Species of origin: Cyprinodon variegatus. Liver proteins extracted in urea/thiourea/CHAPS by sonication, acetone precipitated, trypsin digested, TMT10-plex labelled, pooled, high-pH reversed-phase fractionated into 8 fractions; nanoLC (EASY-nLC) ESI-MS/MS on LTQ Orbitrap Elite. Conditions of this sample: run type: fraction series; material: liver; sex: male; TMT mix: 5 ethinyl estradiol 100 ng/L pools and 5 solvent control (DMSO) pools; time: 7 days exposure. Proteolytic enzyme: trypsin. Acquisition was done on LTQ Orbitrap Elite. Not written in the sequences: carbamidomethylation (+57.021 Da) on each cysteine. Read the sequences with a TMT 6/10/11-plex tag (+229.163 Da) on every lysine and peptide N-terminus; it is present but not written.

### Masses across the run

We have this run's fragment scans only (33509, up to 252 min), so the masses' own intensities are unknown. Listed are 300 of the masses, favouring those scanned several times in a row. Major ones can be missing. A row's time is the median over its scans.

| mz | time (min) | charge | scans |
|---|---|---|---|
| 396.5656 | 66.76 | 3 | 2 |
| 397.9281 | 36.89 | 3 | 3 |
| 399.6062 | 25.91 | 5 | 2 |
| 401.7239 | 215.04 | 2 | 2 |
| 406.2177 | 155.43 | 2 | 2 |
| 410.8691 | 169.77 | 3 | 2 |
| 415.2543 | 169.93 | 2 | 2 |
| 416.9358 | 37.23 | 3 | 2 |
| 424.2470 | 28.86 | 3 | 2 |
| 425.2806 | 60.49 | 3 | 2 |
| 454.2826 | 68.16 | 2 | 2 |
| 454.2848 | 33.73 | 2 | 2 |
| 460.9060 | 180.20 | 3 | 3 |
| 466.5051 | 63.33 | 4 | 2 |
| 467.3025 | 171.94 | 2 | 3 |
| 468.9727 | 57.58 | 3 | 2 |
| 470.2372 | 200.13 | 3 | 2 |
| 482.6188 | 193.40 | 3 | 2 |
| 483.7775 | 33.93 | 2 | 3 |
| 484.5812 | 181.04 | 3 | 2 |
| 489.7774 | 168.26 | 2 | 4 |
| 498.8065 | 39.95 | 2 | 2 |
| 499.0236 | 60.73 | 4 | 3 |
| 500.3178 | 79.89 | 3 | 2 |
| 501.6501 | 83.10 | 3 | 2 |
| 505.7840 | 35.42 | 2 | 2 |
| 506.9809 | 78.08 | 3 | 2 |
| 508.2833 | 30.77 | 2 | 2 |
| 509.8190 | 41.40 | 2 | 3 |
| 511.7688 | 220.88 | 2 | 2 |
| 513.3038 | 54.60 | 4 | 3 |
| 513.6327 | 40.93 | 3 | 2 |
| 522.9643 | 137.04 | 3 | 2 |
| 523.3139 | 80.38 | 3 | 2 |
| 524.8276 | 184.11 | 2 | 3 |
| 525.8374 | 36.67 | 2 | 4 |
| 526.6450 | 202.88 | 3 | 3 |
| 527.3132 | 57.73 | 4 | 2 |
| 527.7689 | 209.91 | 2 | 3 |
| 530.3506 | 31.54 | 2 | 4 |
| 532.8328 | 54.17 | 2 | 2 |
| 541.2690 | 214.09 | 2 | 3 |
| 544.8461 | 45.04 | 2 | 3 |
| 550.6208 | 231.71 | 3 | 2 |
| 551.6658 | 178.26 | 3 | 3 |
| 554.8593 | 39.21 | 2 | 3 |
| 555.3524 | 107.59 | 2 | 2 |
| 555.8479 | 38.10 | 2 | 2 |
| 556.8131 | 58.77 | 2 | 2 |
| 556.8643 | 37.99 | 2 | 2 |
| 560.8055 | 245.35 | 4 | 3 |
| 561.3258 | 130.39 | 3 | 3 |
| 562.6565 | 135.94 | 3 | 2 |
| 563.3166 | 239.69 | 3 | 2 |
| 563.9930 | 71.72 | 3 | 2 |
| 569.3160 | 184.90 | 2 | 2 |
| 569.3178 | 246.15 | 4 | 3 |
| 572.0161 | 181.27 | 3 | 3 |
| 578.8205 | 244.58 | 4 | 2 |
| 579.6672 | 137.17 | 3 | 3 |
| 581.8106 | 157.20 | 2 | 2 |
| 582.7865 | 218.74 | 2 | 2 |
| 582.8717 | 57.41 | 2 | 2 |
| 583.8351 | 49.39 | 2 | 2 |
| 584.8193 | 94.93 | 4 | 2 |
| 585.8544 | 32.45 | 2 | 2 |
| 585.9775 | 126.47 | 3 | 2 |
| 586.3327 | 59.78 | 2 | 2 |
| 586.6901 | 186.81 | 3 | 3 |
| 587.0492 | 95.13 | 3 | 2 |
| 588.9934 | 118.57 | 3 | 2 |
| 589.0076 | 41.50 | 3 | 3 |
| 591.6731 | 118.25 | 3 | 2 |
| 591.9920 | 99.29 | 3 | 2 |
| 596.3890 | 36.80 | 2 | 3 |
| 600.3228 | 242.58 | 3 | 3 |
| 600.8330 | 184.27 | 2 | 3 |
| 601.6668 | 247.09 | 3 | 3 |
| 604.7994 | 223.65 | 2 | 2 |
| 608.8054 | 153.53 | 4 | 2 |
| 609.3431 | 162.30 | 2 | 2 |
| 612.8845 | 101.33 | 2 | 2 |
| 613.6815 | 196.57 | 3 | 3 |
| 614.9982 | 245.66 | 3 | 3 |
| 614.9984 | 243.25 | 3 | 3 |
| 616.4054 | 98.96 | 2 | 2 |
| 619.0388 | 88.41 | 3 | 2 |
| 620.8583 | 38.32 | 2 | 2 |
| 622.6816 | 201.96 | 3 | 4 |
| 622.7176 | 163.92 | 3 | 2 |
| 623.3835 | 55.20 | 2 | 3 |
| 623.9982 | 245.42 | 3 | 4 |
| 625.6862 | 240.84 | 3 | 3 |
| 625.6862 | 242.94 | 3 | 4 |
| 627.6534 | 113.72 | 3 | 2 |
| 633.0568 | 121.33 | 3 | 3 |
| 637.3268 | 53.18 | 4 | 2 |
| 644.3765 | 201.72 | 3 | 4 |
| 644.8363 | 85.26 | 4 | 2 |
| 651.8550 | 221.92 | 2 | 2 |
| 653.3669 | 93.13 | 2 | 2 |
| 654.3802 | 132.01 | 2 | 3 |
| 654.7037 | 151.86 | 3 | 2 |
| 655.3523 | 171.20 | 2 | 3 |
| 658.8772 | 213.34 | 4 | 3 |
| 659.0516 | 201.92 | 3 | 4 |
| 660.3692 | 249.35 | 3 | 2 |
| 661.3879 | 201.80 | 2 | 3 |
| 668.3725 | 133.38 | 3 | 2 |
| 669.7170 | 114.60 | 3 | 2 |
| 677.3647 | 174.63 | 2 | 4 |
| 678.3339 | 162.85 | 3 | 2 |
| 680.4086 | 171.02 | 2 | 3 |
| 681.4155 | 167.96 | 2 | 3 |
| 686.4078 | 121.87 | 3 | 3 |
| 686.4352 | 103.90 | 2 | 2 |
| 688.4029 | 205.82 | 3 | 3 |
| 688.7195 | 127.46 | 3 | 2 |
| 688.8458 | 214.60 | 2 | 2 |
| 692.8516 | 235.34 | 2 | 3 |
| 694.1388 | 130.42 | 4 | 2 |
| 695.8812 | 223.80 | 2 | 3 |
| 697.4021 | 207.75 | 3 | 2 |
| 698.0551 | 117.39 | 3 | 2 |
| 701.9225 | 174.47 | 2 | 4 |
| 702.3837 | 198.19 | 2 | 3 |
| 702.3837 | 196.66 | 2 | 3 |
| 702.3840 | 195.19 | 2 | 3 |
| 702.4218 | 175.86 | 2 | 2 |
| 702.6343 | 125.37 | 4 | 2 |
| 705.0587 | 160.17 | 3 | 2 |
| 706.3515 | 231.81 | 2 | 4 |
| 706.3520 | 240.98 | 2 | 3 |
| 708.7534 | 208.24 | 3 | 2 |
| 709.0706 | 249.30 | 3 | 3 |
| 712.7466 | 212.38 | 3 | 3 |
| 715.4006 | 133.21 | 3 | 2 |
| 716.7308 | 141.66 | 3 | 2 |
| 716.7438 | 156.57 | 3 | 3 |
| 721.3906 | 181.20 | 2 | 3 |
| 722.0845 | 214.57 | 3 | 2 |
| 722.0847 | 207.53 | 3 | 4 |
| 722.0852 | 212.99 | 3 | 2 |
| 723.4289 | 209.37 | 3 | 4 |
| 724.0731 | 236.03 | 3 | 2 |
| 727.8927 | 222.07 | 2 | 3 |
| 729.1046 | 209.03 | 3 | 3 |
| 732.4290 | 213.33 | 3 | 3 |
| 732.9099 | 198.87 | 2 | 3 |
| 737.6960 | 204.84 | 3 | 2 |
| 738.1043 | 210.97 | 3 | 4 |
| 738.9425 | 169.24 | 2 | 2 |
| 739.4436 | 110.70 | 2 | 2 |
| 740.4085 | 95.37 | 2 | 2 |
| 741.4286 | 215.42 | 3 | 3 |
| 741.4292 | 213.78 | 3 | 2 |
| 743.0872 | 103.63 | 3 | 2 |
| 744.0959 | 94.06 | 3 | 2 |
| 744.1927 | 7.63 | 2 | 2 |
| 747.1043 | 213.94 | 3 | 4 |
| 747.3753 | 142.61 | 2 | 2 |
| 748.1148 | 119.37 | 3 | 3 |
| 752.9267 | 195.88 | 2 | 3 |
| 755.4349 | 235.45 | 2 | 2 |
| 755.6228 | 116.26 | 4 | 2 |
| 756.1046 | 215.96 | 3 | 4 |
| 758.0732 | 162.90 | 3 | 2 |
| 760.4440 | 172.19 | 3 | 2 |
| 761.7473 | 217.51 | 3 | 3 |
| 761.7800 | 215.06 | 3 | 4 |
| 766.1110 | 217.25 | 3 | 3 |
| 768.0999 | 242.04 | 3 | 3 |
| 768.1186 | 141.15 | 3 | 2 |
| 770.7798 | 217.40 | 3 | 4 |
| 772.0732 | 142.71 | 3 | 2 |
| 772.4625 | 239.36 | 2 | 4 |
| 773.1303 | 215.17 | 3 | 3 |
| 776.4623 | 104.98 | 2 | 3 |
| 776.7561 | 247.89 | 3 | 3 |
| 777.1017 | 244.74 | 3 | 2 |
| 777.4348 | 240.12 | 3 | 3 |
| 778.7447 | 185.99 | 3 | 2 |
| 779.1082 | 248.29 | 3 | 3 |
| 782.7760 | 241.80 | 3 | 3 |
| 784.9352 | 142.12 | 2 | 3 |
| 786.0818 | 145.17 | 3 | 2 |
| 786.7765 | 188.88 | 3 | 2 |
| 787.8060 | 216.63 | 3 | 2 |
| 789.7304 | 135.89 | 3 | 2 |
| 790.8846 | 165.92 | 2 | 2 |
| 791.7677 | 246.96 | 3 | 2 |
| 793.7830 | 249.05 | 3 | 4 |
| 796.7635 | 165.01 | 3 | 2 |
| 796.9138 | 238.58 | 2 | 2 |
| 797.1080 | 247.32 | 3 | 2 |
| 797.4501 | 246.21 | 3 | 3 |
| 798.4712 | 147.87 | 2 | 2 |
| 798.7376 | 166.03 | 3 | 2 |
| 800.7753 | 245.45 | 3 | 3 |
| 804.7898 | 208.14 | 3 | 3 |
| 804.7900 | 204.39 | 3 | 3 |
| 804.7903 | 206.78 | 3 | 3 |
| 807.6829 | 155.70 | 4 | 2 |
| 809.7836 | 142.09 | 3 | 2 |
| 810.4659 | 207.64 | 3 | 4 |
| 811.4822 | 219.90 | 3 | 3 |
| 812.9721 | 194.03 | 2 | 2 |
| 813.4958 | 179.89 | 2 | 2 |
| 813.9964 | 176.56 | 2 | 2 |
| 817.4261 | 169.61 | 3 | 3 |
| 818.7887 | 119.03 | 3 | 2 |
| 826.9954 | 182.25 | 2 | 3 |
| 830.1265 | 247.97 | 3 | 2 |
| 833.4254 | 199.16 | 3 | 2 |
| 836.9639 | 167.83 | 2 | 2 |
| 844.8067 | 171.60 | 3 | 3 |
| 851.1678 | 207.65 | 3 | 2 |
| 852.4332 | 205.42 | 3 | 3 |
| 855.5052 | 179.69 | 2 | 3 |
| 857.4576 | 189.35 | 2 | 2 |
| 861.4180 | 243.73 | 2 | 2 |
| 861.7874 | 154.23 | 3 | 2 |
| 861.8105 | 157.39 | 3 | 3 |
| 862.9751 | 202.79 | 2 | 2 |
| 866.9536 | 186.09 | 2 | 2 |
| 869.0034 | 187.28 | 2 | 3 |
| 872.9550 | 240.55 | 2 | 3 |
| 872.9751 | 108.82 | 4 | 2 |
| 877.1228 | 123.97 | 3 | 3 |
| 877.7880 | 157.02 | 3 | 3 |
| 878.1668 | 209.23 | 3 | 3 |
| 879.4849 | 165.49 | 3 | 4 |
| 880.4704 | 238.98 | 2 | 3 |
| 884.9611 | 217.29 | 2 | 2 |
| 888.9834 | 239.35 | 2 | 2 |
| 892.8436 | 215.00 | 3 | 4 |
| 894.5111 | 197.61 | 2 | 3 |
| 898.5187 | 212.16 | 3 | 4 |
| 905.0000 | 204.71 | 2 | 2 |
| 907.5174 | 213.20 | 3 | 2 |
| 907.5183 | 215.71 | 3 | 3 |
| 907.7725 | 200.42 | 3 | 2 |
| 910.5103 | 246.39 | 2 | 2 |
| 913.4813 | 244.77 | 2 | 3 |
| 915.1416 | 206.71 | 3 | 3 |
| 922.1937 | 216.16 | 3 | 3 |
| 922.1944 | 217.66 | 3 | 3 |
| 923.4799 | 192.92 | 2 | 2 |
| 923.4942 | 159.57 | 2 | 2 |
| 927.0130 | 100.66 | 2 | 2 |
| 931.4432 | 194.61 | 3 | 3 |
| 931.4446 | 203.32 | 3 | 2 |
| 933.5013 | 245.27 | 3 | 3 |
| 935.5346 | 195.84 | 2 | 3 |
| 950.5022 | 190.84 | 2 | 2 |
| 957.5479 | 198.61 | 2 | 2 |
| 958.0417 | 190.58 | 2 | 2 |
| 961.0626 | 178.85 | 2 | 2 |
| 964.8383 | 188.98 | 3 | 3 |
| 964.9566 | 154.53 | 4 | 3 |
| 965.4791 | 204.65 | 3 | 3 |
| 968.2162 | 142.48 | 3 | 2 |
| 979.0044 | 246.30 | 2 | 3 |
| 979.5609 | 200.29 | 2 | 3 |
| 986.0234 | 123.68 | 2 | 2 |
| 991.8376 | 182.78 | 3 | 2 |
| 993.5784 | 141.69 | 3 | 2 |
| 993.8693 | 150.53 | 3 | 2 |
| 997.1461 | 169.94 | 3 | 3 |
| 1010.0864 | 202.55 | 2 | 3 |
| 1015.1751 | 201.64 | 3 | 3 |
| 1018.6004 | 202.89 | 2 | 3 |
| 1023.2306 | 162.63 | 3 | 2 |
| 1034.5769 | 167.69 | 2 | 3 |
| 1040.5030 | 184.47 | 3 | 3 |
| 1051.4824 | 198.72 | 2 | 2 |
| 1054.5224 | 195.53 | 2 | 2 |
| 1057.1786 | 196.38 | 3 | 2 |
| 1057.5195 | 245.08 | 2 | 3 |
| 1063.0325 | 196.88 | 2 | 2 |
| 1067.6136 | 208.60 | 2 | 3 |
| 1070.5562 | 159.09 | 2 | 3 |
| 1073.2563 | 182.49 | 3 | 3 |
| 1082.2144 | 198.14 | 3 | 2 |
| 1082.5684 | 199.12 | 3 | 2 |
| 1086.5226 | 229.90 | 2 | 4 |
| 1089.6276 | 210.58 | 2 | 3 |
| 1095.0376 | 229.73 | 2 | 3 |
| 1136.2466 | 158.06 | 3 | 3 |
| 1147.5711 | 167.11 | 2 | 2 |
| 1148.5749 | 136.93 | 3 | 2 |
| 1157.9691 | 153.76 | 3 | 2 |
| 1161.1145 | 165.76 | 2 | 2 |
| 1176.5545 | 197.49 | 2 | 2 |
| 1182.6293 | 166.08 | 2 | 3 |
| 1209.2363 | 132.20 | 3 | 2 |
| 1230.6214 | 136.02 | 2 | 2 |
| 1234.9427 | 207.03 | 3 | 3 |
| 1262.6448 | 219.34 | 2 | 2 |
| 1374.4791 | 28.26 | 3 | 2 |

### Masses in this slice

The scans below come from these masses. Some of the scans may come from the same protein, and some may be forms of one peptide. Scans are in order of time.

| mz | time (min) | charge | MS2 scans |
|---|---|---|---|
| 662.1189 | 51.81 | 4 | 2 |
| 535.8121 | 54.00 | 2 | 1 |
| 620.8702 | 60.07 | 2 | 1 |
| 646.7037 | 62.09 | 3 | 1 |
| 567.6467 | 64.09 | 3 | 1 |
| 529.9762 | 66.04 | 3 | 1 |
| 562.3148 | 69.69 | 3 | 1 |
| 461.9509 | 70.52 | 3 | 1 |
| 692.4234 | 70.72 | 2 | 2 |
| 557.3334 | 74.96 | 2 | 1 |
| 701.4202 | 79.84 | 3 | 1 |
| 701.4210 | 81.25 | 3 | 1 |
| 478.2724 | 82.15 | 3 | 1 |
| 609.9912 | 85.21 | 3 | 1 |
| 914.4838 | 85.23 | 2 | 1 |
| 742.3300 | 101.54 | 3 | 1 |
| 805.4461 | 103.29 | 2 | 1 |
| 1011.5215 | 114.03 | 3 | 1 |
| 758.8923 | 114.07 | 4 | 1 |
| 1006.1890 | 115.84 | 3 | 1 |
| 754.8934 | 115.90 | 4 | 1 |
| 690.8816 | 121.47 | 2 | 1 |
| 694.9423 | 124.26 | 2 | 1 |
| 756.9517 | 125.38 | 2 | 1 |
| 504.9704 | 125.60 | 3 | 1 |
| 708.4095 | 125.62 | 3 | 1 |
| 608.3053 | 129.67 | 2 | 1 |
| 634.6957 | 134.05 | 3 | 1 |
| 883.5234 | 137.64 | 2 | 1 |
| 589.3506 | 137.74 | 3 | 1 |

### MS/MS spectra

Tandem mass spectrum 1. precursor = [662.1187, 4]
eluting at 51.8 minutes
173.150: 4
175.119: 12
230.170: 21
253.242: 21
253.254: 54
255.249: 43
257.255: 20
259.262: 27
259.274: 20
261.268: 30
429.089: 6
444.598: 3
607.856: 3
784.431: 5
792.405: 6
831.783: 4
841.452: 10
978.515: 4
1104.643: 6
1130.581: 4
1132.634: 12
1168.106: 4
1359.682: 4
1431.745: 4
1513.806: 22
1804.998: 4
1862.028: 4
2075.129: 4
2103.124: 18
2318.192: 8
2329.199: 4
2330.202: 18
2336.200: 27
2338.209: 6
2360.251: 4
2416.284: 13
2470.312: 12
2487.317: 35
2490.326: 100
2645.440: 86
ID: no peptide assigned

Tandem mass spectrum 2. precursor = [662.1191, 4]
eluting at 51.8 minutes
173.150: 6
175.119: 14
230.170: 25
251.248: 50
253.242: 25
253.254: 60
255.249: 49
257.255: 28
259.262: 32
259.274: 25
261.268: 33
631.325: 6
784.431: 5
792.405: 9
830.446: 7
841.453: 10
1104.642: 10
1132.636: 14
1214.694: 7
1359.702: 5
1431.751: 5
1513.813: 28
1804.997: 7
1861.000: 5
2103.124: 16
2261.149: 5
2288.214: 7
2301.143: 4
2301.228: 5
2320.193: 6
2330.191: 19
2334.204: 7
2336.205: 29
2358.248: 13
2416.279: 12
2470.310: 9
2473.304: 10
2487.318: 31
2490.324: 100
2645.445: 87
ID: GASGESGKP(ox)GEKGP(ox)SGPTGLR (20%); alternatively GASGESGKP(ox)GEKGPSGP(ox)TGLR (20%)
Protein: Collagen, type I, alpha 2 (A0A3Q2FX51), if the peptide is right
Fragment annotation, taking the likeliest candidate: prec 2645.445; y(13) 1513.813; cleaved tag 230.170; b(16) 2103.124; y(1) 175.119; b(8) 1132.636; b(19) 2358.248; a(8) 1104.642; y(19) 2288.214; y(10) 1214.694; b(5) 631.325; b(11) 1431.751; b(18) 2301.228

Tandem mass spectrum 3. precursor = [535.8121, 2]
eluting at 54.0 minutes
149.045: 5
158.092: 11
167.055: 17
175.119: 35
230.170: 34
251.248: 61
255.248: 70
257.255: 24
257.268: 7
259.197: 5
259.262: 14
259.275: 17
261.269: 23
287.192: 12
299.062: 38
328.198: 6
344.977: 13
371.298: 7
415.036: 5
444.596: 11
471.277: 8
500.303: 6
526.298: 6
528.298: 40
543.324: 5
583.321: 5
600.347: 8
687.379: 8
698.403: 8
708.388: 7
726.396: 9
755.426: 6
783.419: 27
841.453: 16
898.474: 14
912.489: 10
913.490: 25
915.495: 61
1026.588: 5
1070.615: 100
ID: GPSGPTGLR (99%)
Protein: Collagen, type I, alpha 2 (A0A3Q2FX51)
Fragment annotation: prec 1070.615; b(4) 528.298; y(1) 175.119; cleaved tag 230.170; b(7) 783.419; b(1) 287.192; y(1)-NH3 158.092; b(6) 726.396; a(6) 698.403; b(3) 471.277; y(6) 600.347; y(7) 687.379; b(6)-H2O 708.388; a(7) 755.426; y(5)-NH3 526.298; a(4) 500.303; y(3)-NH3 328.198; a(1) 259.197; y(6)-NH3 583.321; y(5) 543.324

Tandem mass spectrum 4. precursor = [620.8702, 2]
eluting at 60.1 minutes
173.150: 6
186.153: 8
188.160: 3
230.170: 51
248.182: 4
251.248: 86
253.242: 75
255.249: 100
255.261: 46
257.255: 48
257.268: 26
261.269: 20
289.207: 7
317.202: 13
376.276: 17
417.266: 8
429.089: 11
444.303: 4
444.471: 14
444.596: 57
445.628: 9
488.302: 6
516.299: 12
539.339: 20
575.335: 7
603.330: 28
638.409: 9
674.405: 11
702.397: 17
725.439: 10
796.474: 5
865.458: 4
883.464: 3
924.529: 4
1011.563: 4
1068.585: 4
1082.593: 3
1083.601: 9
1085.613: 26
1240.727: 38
ID: SQASVYK (99%)
Protein: Alpha-mannosidase (A0A3Q2E2J6)
Fragment annotation: cleaved tag 230.170; prec 1240.727; b(4) 603.330; y(2) 539.339; b(5) 702.397; y(1) 376.276; b(1) 317.202; b(3) 516.299; a(5) 674.405; y(4) 725.439; y(3) 638.409; a(2) 417.266; a(1) 289.207; a(4) 575.335; a(3) 488.302; y(5) 796.474; b(6) 865.458; y(6) 924.529

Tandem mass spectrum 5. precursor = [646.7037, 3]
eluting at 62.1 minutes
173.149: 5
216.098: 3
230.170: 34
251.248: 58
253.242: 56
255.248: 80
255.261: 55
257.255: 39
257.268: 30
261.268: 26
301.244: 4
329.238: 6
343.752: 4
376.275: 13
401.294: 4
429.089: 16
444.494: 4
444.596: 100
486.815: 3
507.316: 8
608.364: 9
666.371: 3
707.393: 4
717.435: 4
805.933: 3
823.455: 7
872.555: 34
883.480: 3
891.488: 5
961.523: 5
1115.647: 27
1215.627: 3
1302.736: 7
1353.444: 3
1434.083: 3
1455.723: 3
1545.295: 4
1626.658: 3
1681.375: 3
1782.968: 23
ID: VKADQDSQTMK (99%)
Protein: a variant or close relative of Talin 2a (TLN2, A0A3Q2DPG8)
Fragment annotation: cleaved tag 230.170; b(4) 872.555; b(6) 1115.647; y(1) 376.275; y(3) 608.364; y(2) 507.316; y(5) 823.455; b(1) 329.238; a(1) 301.244; b(9)-H2O²⁺ 707.393; b(2)²⁺ 343.752

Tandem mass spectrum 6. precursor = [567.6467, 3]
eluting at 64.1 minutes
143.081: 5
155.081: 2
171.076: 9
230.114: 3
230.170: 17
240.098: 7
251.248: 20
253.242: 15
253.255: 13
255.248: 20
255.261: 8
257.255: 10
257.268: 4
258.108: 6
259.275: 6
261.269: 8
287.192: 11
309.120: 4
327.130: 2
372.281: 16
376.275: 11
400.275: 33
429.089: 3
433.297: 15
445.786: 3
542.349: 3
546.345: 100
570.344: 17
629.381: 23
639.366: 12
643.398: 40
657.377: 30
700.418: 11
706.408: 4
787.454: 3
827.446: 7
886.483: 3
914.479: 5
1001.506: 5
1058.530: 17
ID: GLP(ox)GSP(ox)GSSGPP(ox)GK (75%)
Protein: Collagen, type I, alpha 2 (A0A3Q2FX51), if the peptide is right
Fragment annotation: y(3) 546.345; y(4) 643.398; b(2) 400.275; b(5) 657.377; a(5) 629.381; cleaved tag 230.170; b(4) 570.344; b(10) 1058.530; a(2) 372.281; y(2) 433.297; b(5)-H2O 639.366; y(5) 700.418; b(1) 287.192; y(1) 376.275; int(P(ox)G) 171.076; int(P(ox)GS-H2O) 240.098; b(7) 827.446; int(P(ox)GS) 258.108; int(P(ox)G-CO) 143.081; b(9) 1001.506; b(8) 914.479; a(8) 886.483; y(6) 787.454; a(4) 542.349; int(GP) 155.081

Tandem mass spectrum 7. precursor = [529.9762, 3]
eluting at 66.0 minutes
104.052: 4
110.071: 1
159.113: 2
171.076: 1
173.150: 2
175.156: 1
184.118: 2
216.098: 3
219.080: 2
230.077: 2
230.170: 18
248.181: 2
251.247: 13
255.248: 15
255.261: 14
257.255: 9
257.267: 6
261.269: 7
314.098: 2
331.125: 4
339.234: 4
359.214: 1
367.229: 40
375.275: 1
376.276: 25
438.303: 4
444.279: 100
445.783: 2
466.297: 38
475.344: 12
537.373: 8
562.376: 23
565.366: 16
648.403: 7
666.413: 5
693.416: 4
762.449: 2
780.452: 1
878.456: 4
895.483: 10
ID: unknown
Part of the spectrum fits: HVVTNDMSVK/3 at m/z 529.97, with y(1) 376.276; b(2) 466.297; y(2) 475.344; y(3) 562.376; b(3) 565.366; b(4) 666.413; y(4) 693.416; b(5) 780.452; b(6) 895.483

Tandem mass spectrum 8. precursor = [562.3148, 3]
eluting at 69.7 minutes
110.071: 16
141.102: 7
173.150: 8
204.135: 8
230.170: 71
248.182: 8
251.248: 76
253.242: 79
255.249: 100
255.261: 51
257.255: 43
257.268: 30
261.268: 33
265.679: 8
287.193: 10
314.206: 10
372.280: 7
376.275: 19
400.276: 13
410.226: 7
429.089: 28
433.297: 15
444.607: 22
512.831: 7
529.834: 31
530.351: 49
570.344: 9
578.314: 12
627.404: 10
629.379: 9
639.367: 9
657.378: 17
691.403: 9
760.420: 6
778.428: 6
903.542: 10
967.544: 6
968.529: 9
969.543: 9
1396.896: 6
ID: GLP(ox)GSP(ox)GSSGPPGK (75%)
Protein: Collagen, type I, alpha 2 (A0A3Q2FX51), if the peptide is right
Fragment annotation: cleaved tag 230.170; y(3) 530.351; y(1) 376.275; b(5) 657.378; y(2) 433.297; b(2) 400.276; y(4) 627.404; b(1) 287.193; y(4)²⁺ 314.206; b(4) 570.344; b(5)-H2O 639.367; a(5) 629.379; y(3)²⁺ 265.679; a(2) 372.280

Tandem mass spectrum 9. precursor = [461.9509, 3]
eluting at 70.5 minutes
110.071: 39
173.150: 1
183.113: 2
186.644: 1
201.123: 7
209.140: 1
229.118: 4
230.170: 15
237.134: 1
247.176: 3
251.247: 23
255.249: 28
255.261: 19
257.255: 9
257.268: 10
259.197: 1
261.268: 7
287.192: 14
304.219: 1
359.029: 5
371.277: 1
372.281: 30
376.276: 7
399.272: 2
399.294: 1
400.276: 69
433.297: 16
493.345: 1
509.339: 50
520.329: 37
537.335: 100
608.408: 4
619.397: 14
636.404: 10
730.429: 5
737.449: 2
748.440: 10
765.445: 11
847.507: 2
ID: GIHVEVSGK (99%)
Protein: Electron transfer flavoprotein subunit beta (A0A3Q2DAM2)
Fragment annotation: b(3) 537.335; b(2) 400.276; a(3) 509.339; imm H 110.071; y(3) 520.329; a(2) 372.281; y(2) 433.297; cleaved tag 230.170; b(1) 287.192; y(4) 619.397; b(5) 765.445; y(5) 748.440; b(4) 636.404; int(VE-CO) 201.123; y(1) 376.276; y(5)-H2O 730.429; a(4) 608.408; int(VE) 229.118; a(5) 737.449; y(6) 847.507; a(1) 259.197; int(HV) 237.134; int(HV-CO) 209.140

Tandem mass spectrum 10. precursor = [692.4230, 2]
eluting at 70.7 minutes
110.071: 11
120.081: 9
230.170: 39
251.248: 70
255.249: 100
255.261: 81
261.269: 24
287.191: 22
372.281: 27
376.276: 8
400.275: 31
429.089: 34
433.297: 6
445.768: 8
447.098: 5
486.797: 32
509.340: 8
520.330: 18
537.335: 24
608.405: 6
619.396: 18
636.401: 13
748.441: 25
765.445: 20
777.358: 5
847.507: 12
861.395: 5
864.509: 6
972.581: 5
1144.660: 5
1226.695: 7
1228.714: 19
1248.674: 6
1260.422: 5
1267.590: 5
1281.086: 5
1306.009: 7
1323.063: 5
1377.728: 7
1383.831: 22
Same neutral mass as scan 9, in a different charge state and at about the same time. Shared peaks include scan 9's b(4), b(5), y(1), y(2), y(3), y(4), y(5) and y(6).
ID: GIHVEVSGK (99%)
Protein: Electron transfer flavoprotein subunit beta (A0A3Q2DAM2)
Fragment annotation: cleaved tag 230.170; b(2) 400.275; a(2) 372.281; y(5) 748.441; b(3) 537.335; prec 1383.831; b(1) 287.191; b(5) 765.445; y(4) 619.396; y(3) 520.330; b(4) 636.401; y(6) 847.507; imm H 110.071; a(3) 509.340; y(1) 376.276; b(6) 864.509; y(2) 433.297; a(4) 608.405

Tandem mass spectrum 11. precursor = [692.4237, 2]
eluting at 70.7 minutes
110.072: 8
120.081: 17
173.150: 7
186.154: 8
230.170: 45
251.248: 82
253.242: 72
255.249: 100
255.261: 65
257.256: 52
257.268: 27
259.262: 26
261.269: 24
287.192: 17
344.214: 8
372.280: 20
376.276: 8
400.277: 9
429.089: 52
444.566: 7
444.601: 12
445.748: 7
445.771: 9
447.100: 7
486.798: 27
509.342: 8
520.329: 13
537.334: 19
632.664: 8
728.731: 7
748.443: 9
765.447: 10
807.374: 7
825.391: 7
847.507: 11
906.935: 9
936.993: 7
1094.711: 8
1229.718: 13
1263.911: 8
Same precursor as scan 10 and at about the same time. Shared peaks include scan 10's b(1), b(2), b(3), b(5), y(1), y(3), y(5) and y(6).
ID: GIHVEVSGK (99%)
Protein: Electron transfer flavoprotein subunit beta (A0A3Q2DAM2)
Fragment annotation: cleaved tag 230.170; a(2) 372.280; b(3) 537.334; b(1) 287.192; y(3) 520.329; y(6) 847.507; b(5) 765.447; b(2) 400.277; y(5) 748.443; imm H 110.072; y(1) 376.276; a(3) 509.342

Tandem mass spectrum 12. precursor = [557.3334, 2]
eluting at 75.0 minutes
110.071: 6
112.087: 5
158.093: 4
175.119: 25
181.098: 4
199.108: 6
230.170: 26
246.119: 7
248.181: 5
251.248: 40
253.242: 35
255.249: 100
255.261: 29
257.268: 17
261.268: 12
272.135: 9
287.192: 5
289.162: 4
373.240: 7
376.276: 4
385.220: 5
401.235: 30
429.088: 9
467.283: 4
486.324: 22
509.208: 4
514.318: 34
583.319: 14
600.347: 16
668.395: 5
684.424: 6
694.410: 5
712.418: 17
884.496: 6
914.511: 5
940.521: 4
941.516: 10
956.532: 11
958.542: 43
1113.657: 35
ID: GNIPTLNR (99%)
Protein: acetyl-CoA carboxylase (A0A3Q2C9J6)
Fragment annotation: prec 1113.657; b(3) 514.318; b(2) 401.235; cleaved tag 230.170; y(1) 175.119; a(3) 486.324; b(5) 712.418; y(5) 600.347; y(5)-NH3 583.319; y(2)-NH3 272.135; a(2) 373.240; a(5) 684.424; imm R-NH3 112.087; y(3)-NH3 385.220; b(1) 287.192; b(5)-H2O 694.410; y(1)-NH3 158.093; y(2) 289.162

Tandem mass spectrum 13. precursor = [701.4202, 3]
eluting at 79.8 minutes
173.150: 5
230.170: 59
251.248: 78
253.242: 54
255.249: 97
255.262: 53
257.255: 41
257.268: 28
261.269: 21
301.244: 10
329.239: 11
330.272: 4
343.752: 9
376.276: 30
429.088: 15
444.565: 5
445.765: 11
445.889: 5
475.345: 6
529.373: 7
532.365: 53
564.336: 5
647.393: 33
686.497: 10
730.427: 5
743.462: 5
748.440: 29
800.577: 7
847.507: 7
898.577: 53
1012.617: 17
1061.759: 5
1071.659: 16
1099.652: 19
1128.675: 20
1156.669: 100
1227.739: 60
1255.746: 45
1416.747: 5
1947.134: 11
ID: VKPDNSGVVTDGVK (99%)
Protein: Electron transfer flavoprotein subunit beta (A0A3Q2DAM2)
Fragment annotation: b(7) 1156.669; a(8) 1227.739; cleaved tag 230.170; b(4) 898.577; y(3) 532.365; b(8) 1255.746; y(4) 647.393; y(1) 376.276; y(5) 748.440; a(7) 1128.675; b(6) 1099.652; b(5) 1012.617; a(6) 1071.659; b(1) 329.239; a(1) 301.244; b(2) 686.497; b(2)²⁺ 343.752; y(6) 847.507; y(2) 475.345; y(12) 1416.747; y(5)-H2O 730.427

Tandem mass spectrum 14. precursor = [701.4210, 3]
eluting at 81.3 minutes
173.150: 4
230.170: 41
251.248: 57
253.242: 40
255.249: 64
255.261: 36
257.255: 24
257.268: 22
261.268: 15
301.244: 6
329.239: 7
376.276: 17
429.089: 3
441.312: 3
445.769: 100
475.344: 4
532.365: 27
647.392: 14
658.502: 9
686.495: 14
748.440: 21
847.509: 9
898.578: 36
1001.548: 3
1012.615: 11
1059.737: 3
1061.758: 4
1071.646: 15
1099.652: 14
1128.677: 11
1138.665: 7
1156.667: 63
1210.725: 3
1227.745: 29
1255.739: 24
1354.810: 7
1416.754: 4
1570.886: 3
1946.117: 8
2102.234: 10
The same precursor as scan 13. Recurring here: scan 13's b(8), y(1), y(2), y(3), y(4), y(5), y(6) and y(12).
ID: VKPDNSGVVTDGVK (99%)
Protein: Electron transfer flavoprotein subunit beta (A0A3Q2DAM2)
Fragment annotation: b(7) 1156.667; cleaved tag 230.170; b(4) 898.578; a(8) 1227.745; y(3) 532.365; b(8) 1255.739; y(5) 748.440; y(1) 376.276; b(2) 686.495; b(6) 1099.652; y(4) 647.392; b(5) 1012.615; a(7) 1128.677; prec 2102.234; a(2) 658.502; y(6) 847.509; b(9) 1354.810; b(7)-H2O 1138.665; b(1) 329.239; a(1) 301.244; y(12) 1416.754; y(2) 475.344; b(11) 1570.886

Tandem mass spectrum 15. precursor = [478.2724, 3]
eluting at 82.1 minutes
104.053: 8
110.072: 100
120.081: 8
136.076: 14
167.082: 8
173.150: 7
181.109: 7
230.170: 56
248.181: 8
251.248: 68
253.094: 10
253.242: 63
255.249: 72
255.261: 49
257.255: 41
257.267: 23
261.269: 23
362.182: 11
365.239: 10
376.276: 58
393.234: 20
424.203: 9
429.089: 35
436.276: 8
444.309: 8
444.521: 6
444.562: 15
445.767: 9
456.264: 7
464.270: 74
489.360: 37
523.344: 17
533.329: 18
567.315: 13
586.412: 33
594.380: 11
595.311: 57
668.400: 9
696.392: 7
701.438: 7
ID: YAMHDPLK (99%)
Protein: Acyl-coenzyme A thioesterase 1-like (A0A3Q2CSJ8)
Fragment annotation: imm H 110.072; b(2) 464.270; y(1) 376.276; b(3) 595.311; cleaved tag 230.170; y(2) 489.360; y(3) 586.412; b(1) 393.234; imm Y 136.076; a(3) 567.315; int(HD) 253.094; a(1) 365.239; b(5)²⁺ 424.203; imm M 104.053; a(2) 436.276; y(4) 701.438

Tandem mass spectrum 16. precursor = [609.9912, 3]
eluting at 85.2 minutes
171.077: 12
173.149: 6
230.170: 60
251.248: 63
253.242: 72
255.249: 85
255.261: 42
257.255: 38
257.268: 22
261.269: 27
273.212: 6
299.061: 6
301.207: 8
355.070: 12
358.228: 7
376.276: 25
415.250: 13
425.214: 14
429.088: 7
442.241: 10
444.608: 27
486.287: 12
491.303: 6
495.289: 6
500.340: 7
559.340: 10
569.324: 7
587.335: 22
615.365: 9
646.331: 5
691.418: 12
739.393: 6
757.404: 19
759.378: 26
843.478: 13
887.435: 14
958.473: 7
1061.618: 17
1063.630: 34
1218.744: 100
ID: GAAGTP(ox)GIAGAP(ox)GFP(ox)GPR (70%)
Protein: Collagen, type I, alpha 2 (A0A3Q2FX51), if the peptide is right
Fragment annotation: cleaved tag 230.170; y(7) 759.378; b(5) 587.335; b(7) 757.404; y(4)-NH3 425.214; y(9) 887.435; b(4) 486.287; a(5) 559.340; y(4) 442.241; y(10) 958.473; b(5)-H2O 569.324; b(2) 358.228; b(7)-H2O 739.393; y(6) 646.331

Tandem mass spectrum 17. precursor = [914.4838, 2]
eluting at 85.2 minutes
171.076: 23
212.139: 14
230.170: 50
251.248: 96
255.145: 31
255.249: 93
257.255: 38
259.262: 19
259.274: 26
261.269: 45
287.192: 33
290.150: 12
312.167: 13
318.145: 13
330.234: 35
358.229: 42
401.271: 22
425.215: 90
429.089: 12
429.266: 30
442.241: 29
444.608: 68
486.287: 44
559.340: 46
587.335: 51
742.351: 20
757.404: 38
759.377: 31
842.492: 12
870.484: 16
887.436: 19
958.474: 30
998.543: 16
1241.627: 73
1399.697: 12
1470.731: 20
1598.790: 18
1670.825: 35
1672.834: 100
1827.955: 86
ID: GAAGTP(ox)GIAGAP(ox)GFP(ox)GPR (75%)
Protein: Collagen, type I, alpha 2 (A0A3Q2FX51), if the peptide is right
Fragment annotation: y(4)-NH3 425.215; prec 1827.955; y(13) 1241.627; b(5) 587.335; cleaved tag 230.170; a(5) 559.340; b(4) 486.287; b(2) 358.229; b(7) 757.404; a(2) 330.234; b(1) 287.192; y(2)-NH3 255.145; y(7) 759.377; b(3) 429.266; y(10) 958.474; y(4) 442.241; int(P(ox)G) 171.076; a(3) 401.271; y(7)-NH3 742.351; y(16) 1470.731; y(9) 887.436; b(8) 870.484; b(10) 998.543; int(P(ox)GF) 318.145; y(3)-NH3 312.167; a(8) 842.492; y(15) 1399.697

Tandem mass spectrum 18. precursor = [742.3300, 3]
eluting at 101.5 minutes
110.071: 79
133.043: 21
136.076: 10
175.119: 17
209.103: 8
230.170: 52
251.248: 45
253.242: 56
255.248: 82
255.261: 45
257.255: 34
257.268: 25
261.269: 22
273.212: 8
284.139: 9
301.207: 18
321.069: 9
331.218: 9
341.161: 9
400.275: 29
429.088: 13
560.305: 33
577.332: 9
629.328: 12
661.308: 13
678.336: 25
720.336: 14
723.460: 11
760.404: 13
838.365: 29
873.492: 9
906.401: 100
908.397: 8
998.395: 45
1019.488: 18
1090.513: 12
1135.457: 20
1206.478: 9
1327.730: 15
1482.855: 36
ID: AVCCADLAHCCPWGYR (99%)
Protein: Granulins-like (A0A3Q2D150)
Fragment annotation: b(6) 906.401; imm H 110.071; cleaved tag 230.170; y(7) 998.395; b(3) 560.305; b(2) 400.275; y(6) 838.365; y(5) 678.336; imm C(cam) 133.043; y(8) 1135.457; b(7) 1019.488; b(1) 301.207; y(1) 175.119; b(4) 720.336; y(5)-NH3 661.308; b(8) 1090.513; imm Y 136.076; int(CC) 321.069; int(PWG) 341.161; int(PW) 284.139; int(AH) 209.103; a(1) 273.212

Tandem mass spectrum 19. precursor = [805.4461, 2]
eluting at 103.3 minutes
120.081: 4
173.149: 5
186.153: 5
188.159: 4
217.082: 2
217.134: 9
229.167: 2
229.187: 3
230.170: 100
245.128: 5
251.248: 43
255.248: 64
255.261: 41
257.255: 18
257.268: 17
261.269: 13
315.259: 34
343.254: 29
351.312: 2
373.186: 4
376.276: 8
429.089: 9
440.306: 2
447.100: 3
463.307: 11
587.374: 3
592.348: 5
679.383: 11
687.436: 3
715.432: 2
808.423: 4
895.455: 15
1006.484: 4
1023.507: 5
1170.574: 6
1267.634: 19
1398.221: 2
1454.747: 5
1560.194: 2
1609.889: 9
ID: LPFQSESESK (99%)
Protein: Cation-dependent mannose-6-phosphate receptor (A0A3Q2C6N9)
Fragment annotation: cleaved tag 230.170; a(1) 315.259; b(1) 343.254; y(9) 1267.634; y(6) 895.455; y(2) 463.307; y(4) 679.383; prec 1609.889; y(1) 376.276; y(8) 1170.574; y(7) 1023.507; y(3) 592.348; int(PFQ) 373.186; y(5) 808.423; y(7)-NH3 1006.484; imm F 120.081; b(3) 587.374; a(4) 687.436; b(4) 715.432; b(2) 440.306

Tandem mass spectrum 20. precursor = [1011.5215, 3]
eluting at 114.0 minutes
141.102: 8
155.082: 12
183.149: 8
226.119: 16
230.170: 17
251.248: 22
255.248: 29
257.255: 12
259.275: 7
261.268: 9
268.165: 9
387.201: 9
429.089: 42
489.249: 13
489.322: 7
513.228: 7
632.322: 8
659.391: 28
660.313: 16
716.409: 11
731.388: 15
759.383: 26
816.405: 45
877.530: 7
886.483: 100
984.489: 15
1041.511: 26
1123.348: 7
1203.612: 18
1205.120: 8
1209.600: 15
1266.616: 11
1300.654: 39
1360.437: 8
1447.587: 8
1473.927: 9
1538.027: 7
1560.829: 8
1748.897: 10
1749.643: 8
ID: GSDGNVGPAGPAGPLGAAGPP(ox)GFP(ox)GGP(ox)GP(ox)K (40%)
Protein: Collagen, type I, alpha 2 (A0A3Q2FX51), if the peptide is right
Fragment annotation: y(7) 886.483; b(7) 816.405; y(11) 1300.654; y(4) 659.391; b(6) 759.383; b(10) 1041.511; y(10) 1203.612; cleaved tag 230.170; int(GPA) 226.119; b(5) 660.313; a(6) 731.388; b(9) 984.489; b(12) 1209.600; b(3) 489.249; int(GP) 155.082; b(13) 1266.616; y(5) 716.409; int(GPL) 268.165; a(5) 632.322; y(2) 489.322

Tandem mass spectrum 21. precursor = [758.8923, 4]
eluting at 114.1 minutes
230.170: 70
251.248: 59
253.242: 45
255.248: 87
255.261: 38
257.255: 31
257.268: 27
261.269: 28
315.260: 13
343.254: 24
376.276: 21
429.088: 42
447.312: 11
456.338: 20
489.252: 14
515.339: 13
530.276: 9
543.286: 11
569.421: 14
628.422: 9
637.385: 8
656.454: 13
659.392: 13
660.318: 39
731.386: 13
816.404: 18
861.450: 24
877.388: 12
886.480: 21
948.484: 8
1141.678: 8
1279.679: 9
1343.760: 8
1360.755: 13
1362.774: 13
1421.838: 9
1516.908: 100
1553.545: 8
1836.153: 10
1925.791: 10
ID: GSDGNVGPAGPAGPLGAAGPP(ox)GFP(ox)GGP(ox)GP(ox)K (30%)
Protein: Collagen, type I, alpha 2 (A0A3Q2FX51), if the peptide is right
Fragment annotation: cleaved tag 230.170; b(5) 660.318; y(7) 886.480; y(1) 376.276; b(7) 816.404; b(3) 489.252; y(4) 659.392

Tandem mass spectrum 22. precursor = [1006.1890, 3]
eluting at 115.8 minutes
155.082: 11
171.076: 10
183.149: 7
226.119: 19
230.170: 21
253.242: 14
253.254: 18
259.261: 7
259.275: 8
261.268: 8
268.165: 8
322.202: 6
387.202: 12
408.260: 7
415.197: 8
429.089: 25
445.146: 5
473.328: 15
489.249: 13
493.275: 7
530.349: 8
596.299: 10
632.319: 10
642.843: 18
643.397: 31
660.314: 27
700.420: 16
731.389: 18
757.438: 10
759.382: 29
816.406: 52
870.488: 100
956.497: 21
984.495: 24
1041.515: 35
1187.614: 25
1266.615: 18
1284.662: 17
ID: GSDGNVGPAGPAGPLGAAGPP(ox)GFP(ox)GGP(ox)GPK (70%)
Protein: Collagen, type I, alpha 2 (A0A3Q2FX51), if the peptide is right
Fragment annotation: y(7) 870.488; b(7) 816.406; b(10) 1041.515; y(4) 643.397; b(6) 759.382; b(5) 660.314; y(10) 1187.614; b(9) 984.495; cleaved tag 230.170; a(9) 956.497; int(GPA) 226.119; a(6) 731.389; y(11)²⁺ 642.843; b(13) 1266.615; y(5) 700.420; y(2) 473.328; b(3) 489.249; int(GP) 155.082; int(P(ox)G) 171.076; a(5) 632.319; y(6) 757.438; int(GPL) 268.165; int(PP(ox)GF) 415.197; y(3) 530.349; int(PAGPLG) 493.275; y(4)²⁺ 322.202

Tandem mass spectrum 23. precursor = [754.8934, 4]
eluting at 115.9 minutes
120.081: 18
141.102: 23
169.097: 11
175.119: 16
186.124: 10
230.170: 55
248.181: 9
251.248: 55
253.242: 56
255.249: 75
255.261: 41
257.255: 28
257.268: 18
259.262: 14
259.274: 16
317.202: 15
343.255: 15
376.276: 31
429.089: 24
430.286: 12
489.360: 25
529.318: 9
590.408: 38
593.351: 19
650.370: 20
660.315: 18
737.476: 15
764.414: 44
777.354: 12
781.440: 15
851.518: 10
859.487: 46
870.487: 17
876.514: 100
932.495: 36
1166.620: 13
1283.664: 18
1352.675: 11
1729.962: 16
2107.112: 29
ID: GSDGNVGPAGPAGPLGAAGPP(ox)GFP(ox)GGP(ox)GPK (20%); alternatively GSDGNVGPAGPAGPLGAAGPP(ox)GFPGGP(ox)GP(ox)K (5%); alternatively GSDGNVGPAGPAGPLGAAGPP(ox)GFP(ox)GGPGP(ox)K (5%)
Protein: Collagen, type I, alpha 2 (A0A3Q2FX51), if the peptide is right
Fragment annotation, taking the likeliest candidate: cleaved tag 230.170; y(1) 376.276; imm F 120.081; b(5) 660.315; y(7) 870.487

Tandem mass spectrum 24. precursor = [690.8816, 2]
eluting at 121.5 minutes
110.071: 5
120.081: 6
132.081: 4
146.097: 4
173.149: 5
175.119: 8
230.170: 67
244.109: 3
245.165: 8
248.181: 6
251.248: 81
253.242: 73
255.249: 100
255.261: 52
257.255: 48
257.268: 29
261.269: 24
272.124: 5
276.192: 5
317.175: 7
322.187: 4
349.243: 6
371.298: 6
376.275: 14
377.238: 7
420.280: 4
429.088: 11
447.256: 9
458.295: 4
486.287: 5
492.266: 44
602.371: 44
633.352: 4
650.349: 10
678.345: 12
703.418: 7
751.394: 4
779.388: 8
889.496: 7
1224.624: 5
ID: FDWTPEK (99%)
Protein: Alpha-mannosidase (A0A3Q2E2J6)
Fragment annotation: cleaved tag 230.170; b(2) 492.266; y(3) 602.371; y(1) 376.275; b(3) 678.345; a(3) 650.349; b(4) 779.388; b(1) 377.238; y(4) 703.418; y(5) 889.496; imm F 120.081; a(1) 349.243; a(4) 751.394

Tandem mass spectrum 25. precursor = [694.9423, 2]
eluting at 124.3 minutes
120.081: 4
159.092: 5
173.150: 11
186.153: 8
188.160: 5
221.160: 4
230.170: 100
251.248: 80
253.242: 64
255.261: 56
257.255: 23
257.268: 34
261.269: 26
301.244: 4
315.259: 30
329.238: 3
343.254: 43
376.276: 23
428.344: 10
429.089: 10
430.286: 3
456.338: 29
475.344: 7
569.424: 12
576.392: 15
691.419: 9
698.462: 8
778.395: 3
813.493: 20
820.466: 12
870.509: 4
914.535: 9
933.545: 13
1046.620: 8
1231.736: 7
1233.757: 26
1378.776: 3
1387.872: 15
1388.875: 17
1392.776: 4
ID: LLLEDTVK (99%)
Protein: acetyl-CoA carboxylase (A0A3Q2C9J6)
Fragment annotation: cleaved tag 230.170; b(1) 343.254; a(1) 315.259; b(2) 456.338; y(1) 376.276; b(5) 813.493; prec 1388.875; y(3) 576.392; y(6) 933.545; y(5) 820.466; b(3) 569.424; a(2) 428.344; b(6) 914.535; y(4) 691.419; y(7) 1046.620; b(4) 698.462; y(2) 475.344

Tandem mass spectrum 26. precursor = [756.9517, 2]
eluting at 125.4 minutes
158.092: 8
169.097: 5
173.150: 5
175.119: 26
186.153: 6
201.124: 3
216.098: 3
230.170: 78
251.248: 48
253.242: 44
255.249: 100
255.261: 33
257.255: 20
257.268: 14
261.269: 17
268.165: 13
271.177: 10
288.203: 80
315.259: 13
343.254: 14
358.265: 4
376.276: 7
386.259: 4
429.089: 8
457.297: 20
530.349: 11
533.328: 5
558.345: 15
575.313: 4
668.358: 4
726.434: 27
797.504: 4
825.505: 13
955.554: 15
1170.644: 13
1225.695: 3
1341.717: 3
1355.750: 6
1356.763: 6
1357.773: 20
ID: INTPAVLTADLR (99%)
Protein: Electron transfer flavoprotein subunit beta (A0A3Q2DAM2)
Fragment annotation: y(2) 288.203; cleaved tag 230.170; b(5) 726.434; y(1) 175.119; b(2) 457.297; y(9) 955.554; b(3) 558.345; b(1) 343.254; b(6) 825.505; y(11) 1170.644; a(1) 315.259; int(PAV) 268.165; a(3) 530.349; y(2)-NH3 271.177; y(1)-NH3 158.092; a(6) 797.504; y(5) 575.313; b(10) 1225.695

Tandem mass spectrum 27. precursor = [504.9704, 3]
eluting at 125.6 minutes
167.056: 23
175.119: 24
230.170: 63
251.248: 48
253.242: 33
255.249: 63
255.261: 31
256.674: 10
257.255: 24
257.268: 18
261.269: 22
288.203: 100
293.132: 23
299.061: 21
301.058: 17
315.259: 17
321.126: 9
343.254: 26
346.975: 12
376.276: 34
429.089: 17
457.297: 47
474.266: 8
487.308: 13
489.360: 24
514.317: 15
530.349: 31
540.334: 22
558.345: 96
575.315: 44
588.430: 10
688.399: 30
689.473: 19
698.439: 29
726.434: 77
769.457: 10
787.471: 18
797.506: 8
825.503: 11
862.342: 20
Same neutral mass as scan 26, at another charge and at about the same time. Shared peaks include that scan's b(1), b(2), b(3), b(5), b(6), y(1), y(2) and y(5).
ID: INTPAVLTADLR (99%)
Protein: Electron transfer flavoprotein subunit beta (A0A3Q2DAM2)
Fragment annotation: y(2) 288.203; b(3) 558.345; b(5) 726.434; cleaved tag 230.170; b(2) 457.297; y(5) 575.315; a(3) 530.349; y(6) 688.399; a(5) 698.439; b(1) 343.254; y(1) 175.119; b(3)-H2O 540.334; y(7) 787.471; a(1) 315.259; b(6) 825.503; y(7)-H2O 769.457; y(4) 474.266; a(6) 797.506

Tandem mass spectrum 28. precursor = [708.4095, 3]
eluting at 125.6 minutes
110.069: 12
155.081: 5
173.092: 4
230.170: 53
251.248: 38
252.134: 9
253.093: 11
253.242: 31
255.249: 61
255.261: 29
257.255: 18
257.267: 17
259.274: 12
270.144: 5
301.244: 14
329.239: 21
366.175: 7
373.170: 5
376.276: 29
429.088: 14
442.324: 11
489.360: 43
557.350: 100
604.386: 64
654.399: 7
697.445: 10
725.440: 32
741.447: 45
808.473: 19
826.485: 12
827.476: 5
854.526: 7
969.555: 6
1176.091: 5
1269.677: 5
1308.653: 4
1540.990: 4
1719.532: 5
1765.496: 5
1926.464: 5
ID: VIDPATATGVDLHDIK (99%)
Protein: T-complex protein 1 subunit delta (A0A3Q2D650)
Fragment annotation: b(3) 557.350; y(3) 604.386; cleaved tag 230.170; y(4) 741.447; y(2) 489.360; b(5) 725.440; y(1) 376.276; b(1) 329.239; b(6)-H2O 808.473; a(1) 301.244; b(6) 826.485; imm H 110.069; int(HD) 253.093; b(2) 442.324; a(5) 697.445; int(PAT-H2O) 252.134; y(5) 854.526; b(4) 654.399; int(DLH) 366.175; y(6) 969.555; int(PAT) 270.144; int(TGVD) 373.170; b(11) 1269.677; int(AT-H2O) 155.081; int(AT) 173.092

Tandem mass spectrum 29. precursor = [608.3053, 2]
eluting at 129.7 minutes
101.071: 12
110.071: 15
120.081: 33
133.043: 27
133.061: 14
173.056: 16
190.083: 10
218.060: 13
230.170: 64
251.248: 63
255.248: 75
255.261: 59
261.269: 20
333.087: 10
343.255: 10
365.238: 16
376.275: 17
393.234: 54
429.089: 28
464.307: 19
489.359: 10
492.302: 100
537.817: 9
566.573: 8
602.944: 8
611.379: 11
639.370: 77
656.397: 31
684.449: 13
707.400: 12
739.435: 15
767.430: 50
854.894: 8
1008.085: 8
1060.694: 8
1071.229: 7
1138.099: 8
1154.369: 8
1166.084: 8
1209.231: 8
ID: YVFQVCGN (99%)
Protein: Cation-dependent mannose-6-phosphate receptor (A0A3Q2C6N9)
Fragment annotation: b(2) 492.302; b(3) 639.370; cleaved tag 230.170; b(1) 393.234; b(4) 767.430; imm F 120.081; imm C(cam) 133.043; a(2) 464.307; a(1) 365.238; y(2)-NH3 173.056; a(4) 739.435; y(1) 133.061; int(CG) 218.060; imm Q 101.071; a(3) 611.379; y(3)-NH3 333.087; y(2) 190.083

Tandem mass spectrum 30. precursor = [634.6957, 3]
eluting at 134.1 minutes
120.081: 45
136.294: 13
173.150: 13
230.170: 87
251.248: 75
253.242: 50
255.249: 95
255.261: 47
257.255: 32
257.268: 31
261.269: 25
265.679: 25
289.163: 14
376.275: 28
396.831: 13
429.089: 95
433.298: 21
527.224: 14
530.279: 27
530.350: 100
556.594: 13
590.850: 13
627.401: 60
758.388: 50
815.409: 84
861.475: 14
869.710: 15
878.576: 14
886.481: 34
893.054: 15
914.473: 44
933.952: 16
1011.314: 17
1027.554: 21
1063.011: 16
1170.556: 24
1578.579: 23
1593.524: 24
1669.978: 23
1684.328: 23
ID: EGNIDGVLFTPPGK (99%)
Protein: Acyl-coenzyme A thioesterase 1-like (A0A3Q2CSJ8)
Fragment annotation: y(3) 530.350; cleaved tag 230.170; b(6) 815.409; y(4) 627.401; b(5) 758.388; imm F 120.081; b(7) 914.473; a(7) 886.481; y(1) 376.275; b(3) 530.279; y(3)²⁺ 265.679; b(8) 1027.554; y(2) 433.298

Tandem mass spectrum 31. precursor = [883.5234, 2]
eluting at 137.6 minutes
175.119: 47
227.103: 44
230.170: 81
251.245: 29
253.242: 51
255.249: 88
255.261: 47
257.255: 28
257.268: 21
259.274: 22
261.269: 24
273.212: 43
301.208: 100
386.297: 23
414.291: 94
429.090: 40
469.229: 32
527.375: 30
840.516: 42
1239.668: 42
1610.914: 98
ID: ALIAGGGAPEIELAVR (90%)
Protein: T-complex protein 1 subunit delta (A0A3Q2D650)
Fragment annotation: b(1) 301.208; b(2) 414.291; cleaved tag 230.170; y(1) 175.119; int(PE) 227.103; a(1) 273.212; y(13) 1239.668; b(8) 840.516; int(PEIE) 469.229; b(3) 527.375; a(2) 386.297

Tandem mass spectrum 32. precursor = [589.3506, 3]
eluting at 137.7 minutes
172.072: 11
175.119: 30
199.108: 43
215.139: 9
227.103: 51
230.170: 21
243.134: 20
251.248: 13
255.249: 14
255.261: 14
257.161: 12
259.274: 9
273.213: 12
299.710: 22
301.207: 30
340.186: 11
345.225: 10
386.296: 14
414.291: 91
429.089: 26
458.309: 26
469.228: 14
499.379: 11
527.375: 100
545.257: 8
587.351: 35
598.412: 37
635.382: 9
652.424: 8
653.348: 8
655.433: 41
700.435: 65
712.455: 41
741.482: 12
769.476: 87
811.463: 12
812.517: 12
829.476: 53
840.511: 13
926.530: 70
Same neutral mass as scan 31, in a different charge state and at about the same time. Shared peaks include that scan's b(1), b(2), b(3), b(8) and y(1).
ID: ALIAGGGAPEIELAVR (99%)
Protein: T-complex protein 1 subunit delta (A0A3Q2D650)
Fragment annotation: b(3) 527.375; b(2) 414.291; b(7) 769.476; y(8) 926.530; y(6) 700.435; y(7) 829.476; int(PE) 227.103; int(PE-CO) 199.108; b(5) 655.433; b(6) 712.455; b(4) 598.412; y(5) 587.351; b(1) 301.207; y(1) 175.119; y(4) 458.309; cleaved tag 230.170; int(EI) 243.134; int(PEIE) 469.228; a(2) 386.296; b(8) 840.511; a(8) 812.517; y(2)-NH3 257.161; y(7)-H2O 811.463; a(7) 741.482; a(1) 273.213; int(PEI) 340.186; int(GGG) 172.072; a(3) 499.379; y(3) 345.225; int(EI-CO) 215.139; int(PEIELA) 653.348

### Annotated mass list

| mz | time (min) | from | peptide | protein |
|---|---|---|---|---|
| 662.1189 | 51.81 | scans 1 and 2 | GASGESGKP(ox)GEKGP(ox)SGPTGLR (only a guess) | Collagen, type I, alpha 2 (A0A3Q2FX51), if the peptide is right |
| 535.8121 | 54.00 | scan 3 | GPSGPTGLR | Collagen, type I, alpha 2 (A0A3Q2FX51) |
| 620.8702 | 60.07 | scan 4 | SQASVYK | Alpha-mannosidase (A0A3Q2E2J6) |
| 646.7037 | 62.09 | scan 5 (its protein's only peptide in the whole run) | VKADQDSQTMK | a variant or close relative of TLN2 (rests on one peptide) |
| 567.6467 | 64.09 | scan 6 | GLP(ox)GSP(ox)GSSGPP(ox)GK (uncertain) | Collagen, type I, alpha 2 (A0A3Q2FX51), if the peptide is right |
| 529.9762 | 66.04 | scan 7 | no label | - |
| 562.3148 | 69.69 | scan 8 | GLP(ox)GSP(ox)GSSGPPGK (uncertain) | Collagen, type I, alpha 2 (A0A3Q2FX51), if the peptide is right |
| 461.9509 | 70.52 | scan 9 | GIHVEVSGK | Electron transfer flavoprotein subunit beta (A0A3Q2DAM2) |
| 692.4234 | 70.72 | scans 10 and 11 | GIHVEVSGK | Electron transfer flavoprotein subunit beta (A0A3Q2DAM2) |
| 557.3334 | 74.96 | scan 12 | GNIPTLNR | acetyl-CoA carboxylase (A0A3Q2C9J6) |
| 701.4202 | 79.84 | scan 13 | VKPDNSGVVTDGVK | Electron transfer flavoprotein subunit beta (A0A3Q2DAM2) |
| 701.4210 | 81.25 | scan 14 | VKPDNSGVVTDGVK | Electron transfer flavoprotein subunit beta (A0A3Q2DAM2) |
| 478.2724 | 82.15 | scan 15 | YAMHDPLK | Acyl-coenzyme A thioesterase 1-like (A0A3Q2CSJ8) |
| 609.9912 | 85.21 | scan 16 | GAAGTP(ox)GIAGAP(ox)GFP(ox)GPR (uncertain) | Collagen, type I, alpha 2 (A0A3Q2FX51), if the peptide is right |
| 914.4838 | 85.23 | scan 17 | GAAGTP(ox)GIAGAP(ox)GFP(ox)GPR (uncertain) | Collagen, type I, alpha 2 (A0A3Q2FX51), if the peptide is right |
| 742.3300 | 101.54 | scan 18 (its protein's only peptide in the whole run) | AVCCADLAHCCPWGYR | Granulins-like (A0A3Q2D150) (rests on one peptide) |
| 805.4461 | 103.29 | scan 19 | LPFQSESESK | Cation-dependent mannose-6-phosphate receptor (A0A3Q2C6N9) |
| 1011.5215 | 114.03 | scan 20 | GSDGNVGPAGPAGPLGAAGPP(ox)GFP(ox)GGP(ox)GP(ox)K (only a guess) | Collagen, type I, alpha 2 (A0A3Q2FX51), if the peptide is right |
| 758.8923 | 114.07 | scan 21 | GSDGNVGPAGPAGPLGAAGPP(ox)GFP(ox)GGP(ox)GP(ox)K (only a guess) | Collagen, type I, alpha 2 (A0A3Q2FX51), if the peptide is right |
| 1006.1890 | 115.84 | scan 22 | GSDGNVGPAGPAGPLGAAGPP(ox)GFP(ox)GGP(ox)GPK (uncertain) | Collagen, type I, alpha 2 (A0A3Q2FX51), if the peptide is right |
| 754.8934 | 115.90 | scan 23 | GSDGNVGPAGPAGPLGAAGPP(ox)GFP(ox)GGP(ox)GPK (only a guess) | Collagen, type I, alpha 2 (A0A3Q2FX51), if the peptide is right |
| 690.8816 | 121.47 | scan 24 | FDWTPEK | Alpha-mannosidase (A0A3Q2E2J6) |
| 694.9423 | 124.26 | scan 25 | LLLEDTVK | acetyl-CoA carboxylase (A0A3Q2C9J6) |
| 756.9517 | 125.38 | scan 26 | INTPAVLTADLR | Electron transfer flavoprotein subunit beta (A0A3Q2DAM2) |
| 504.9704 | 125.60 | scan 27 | INTPAVLTADLR | Electron transfer flavoprotein subunit beta (A0A3Q2DAM2) |
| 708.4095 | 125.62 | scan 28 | VIDPATATGVDLHDIK | T-complex protein 1 subunit delta (A0A3Q2D650) |
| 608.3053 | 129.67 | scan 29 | YVFQVCGN | Cation-dependent mannose-6-phosphate receptor (A0A3Q2C6N9) |
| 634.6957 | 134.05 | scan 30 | EGNIDGVLFTPPGK | Acyl-coenzyme A thioesterase 1-like (A0A3Q2CSJ8) |
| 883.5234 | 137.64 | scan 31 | ALIAGGGAPEIELAVR | T-complex protein 1 subunit delta (A0A3Q2D650) |
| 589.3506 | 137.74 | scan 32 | ALIAGGGAPEIELAVR | T-complex protein 1 subunit delta (A0A3Q2D650) |

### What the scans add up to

- Scans 4 and 24: 2 peptides of Alpha-mannosidase (A0A3Q2E2J6). These scans cover residues 241-247 and 904-910 of its 944 residues.
- Scans 9, 10, 11, 13, 14, 26 and 27: 3 peptides of Electron transfer flavoprotein subunit beta (A0A3Q2DAM2). These scans cover residues 21-34, 85-93 and 174-185 of its 254 residues.
- Scans 12 and 25: 2 peptides of acetyl-CoA carboxylase (A0A3Q2C9J6). These scans cover residues 1193-1200 and 2213-2220 of its 2338 residues.
- Scans 15 and 30: 2 peptides of Acyl-coenzyme A thioesterase 1-like (A0A3Q2CSJ8). These scans cover residues 164-177 and 310-317 of its 436 residues.
- Scans 19 and 29: 2 peptides of Cation-dependent mannose-6-phosphate receptor (A0A3Q2C6N9). These scans cover residues 39-48 and 74-81 of its 278 residues.
- Scans 28, 31 and 32: 2 peptides of T-complex protein 1 subunit delta (A0A3Q2D650). These scans cover residues 187-202 and 413-428 of its 532 residues.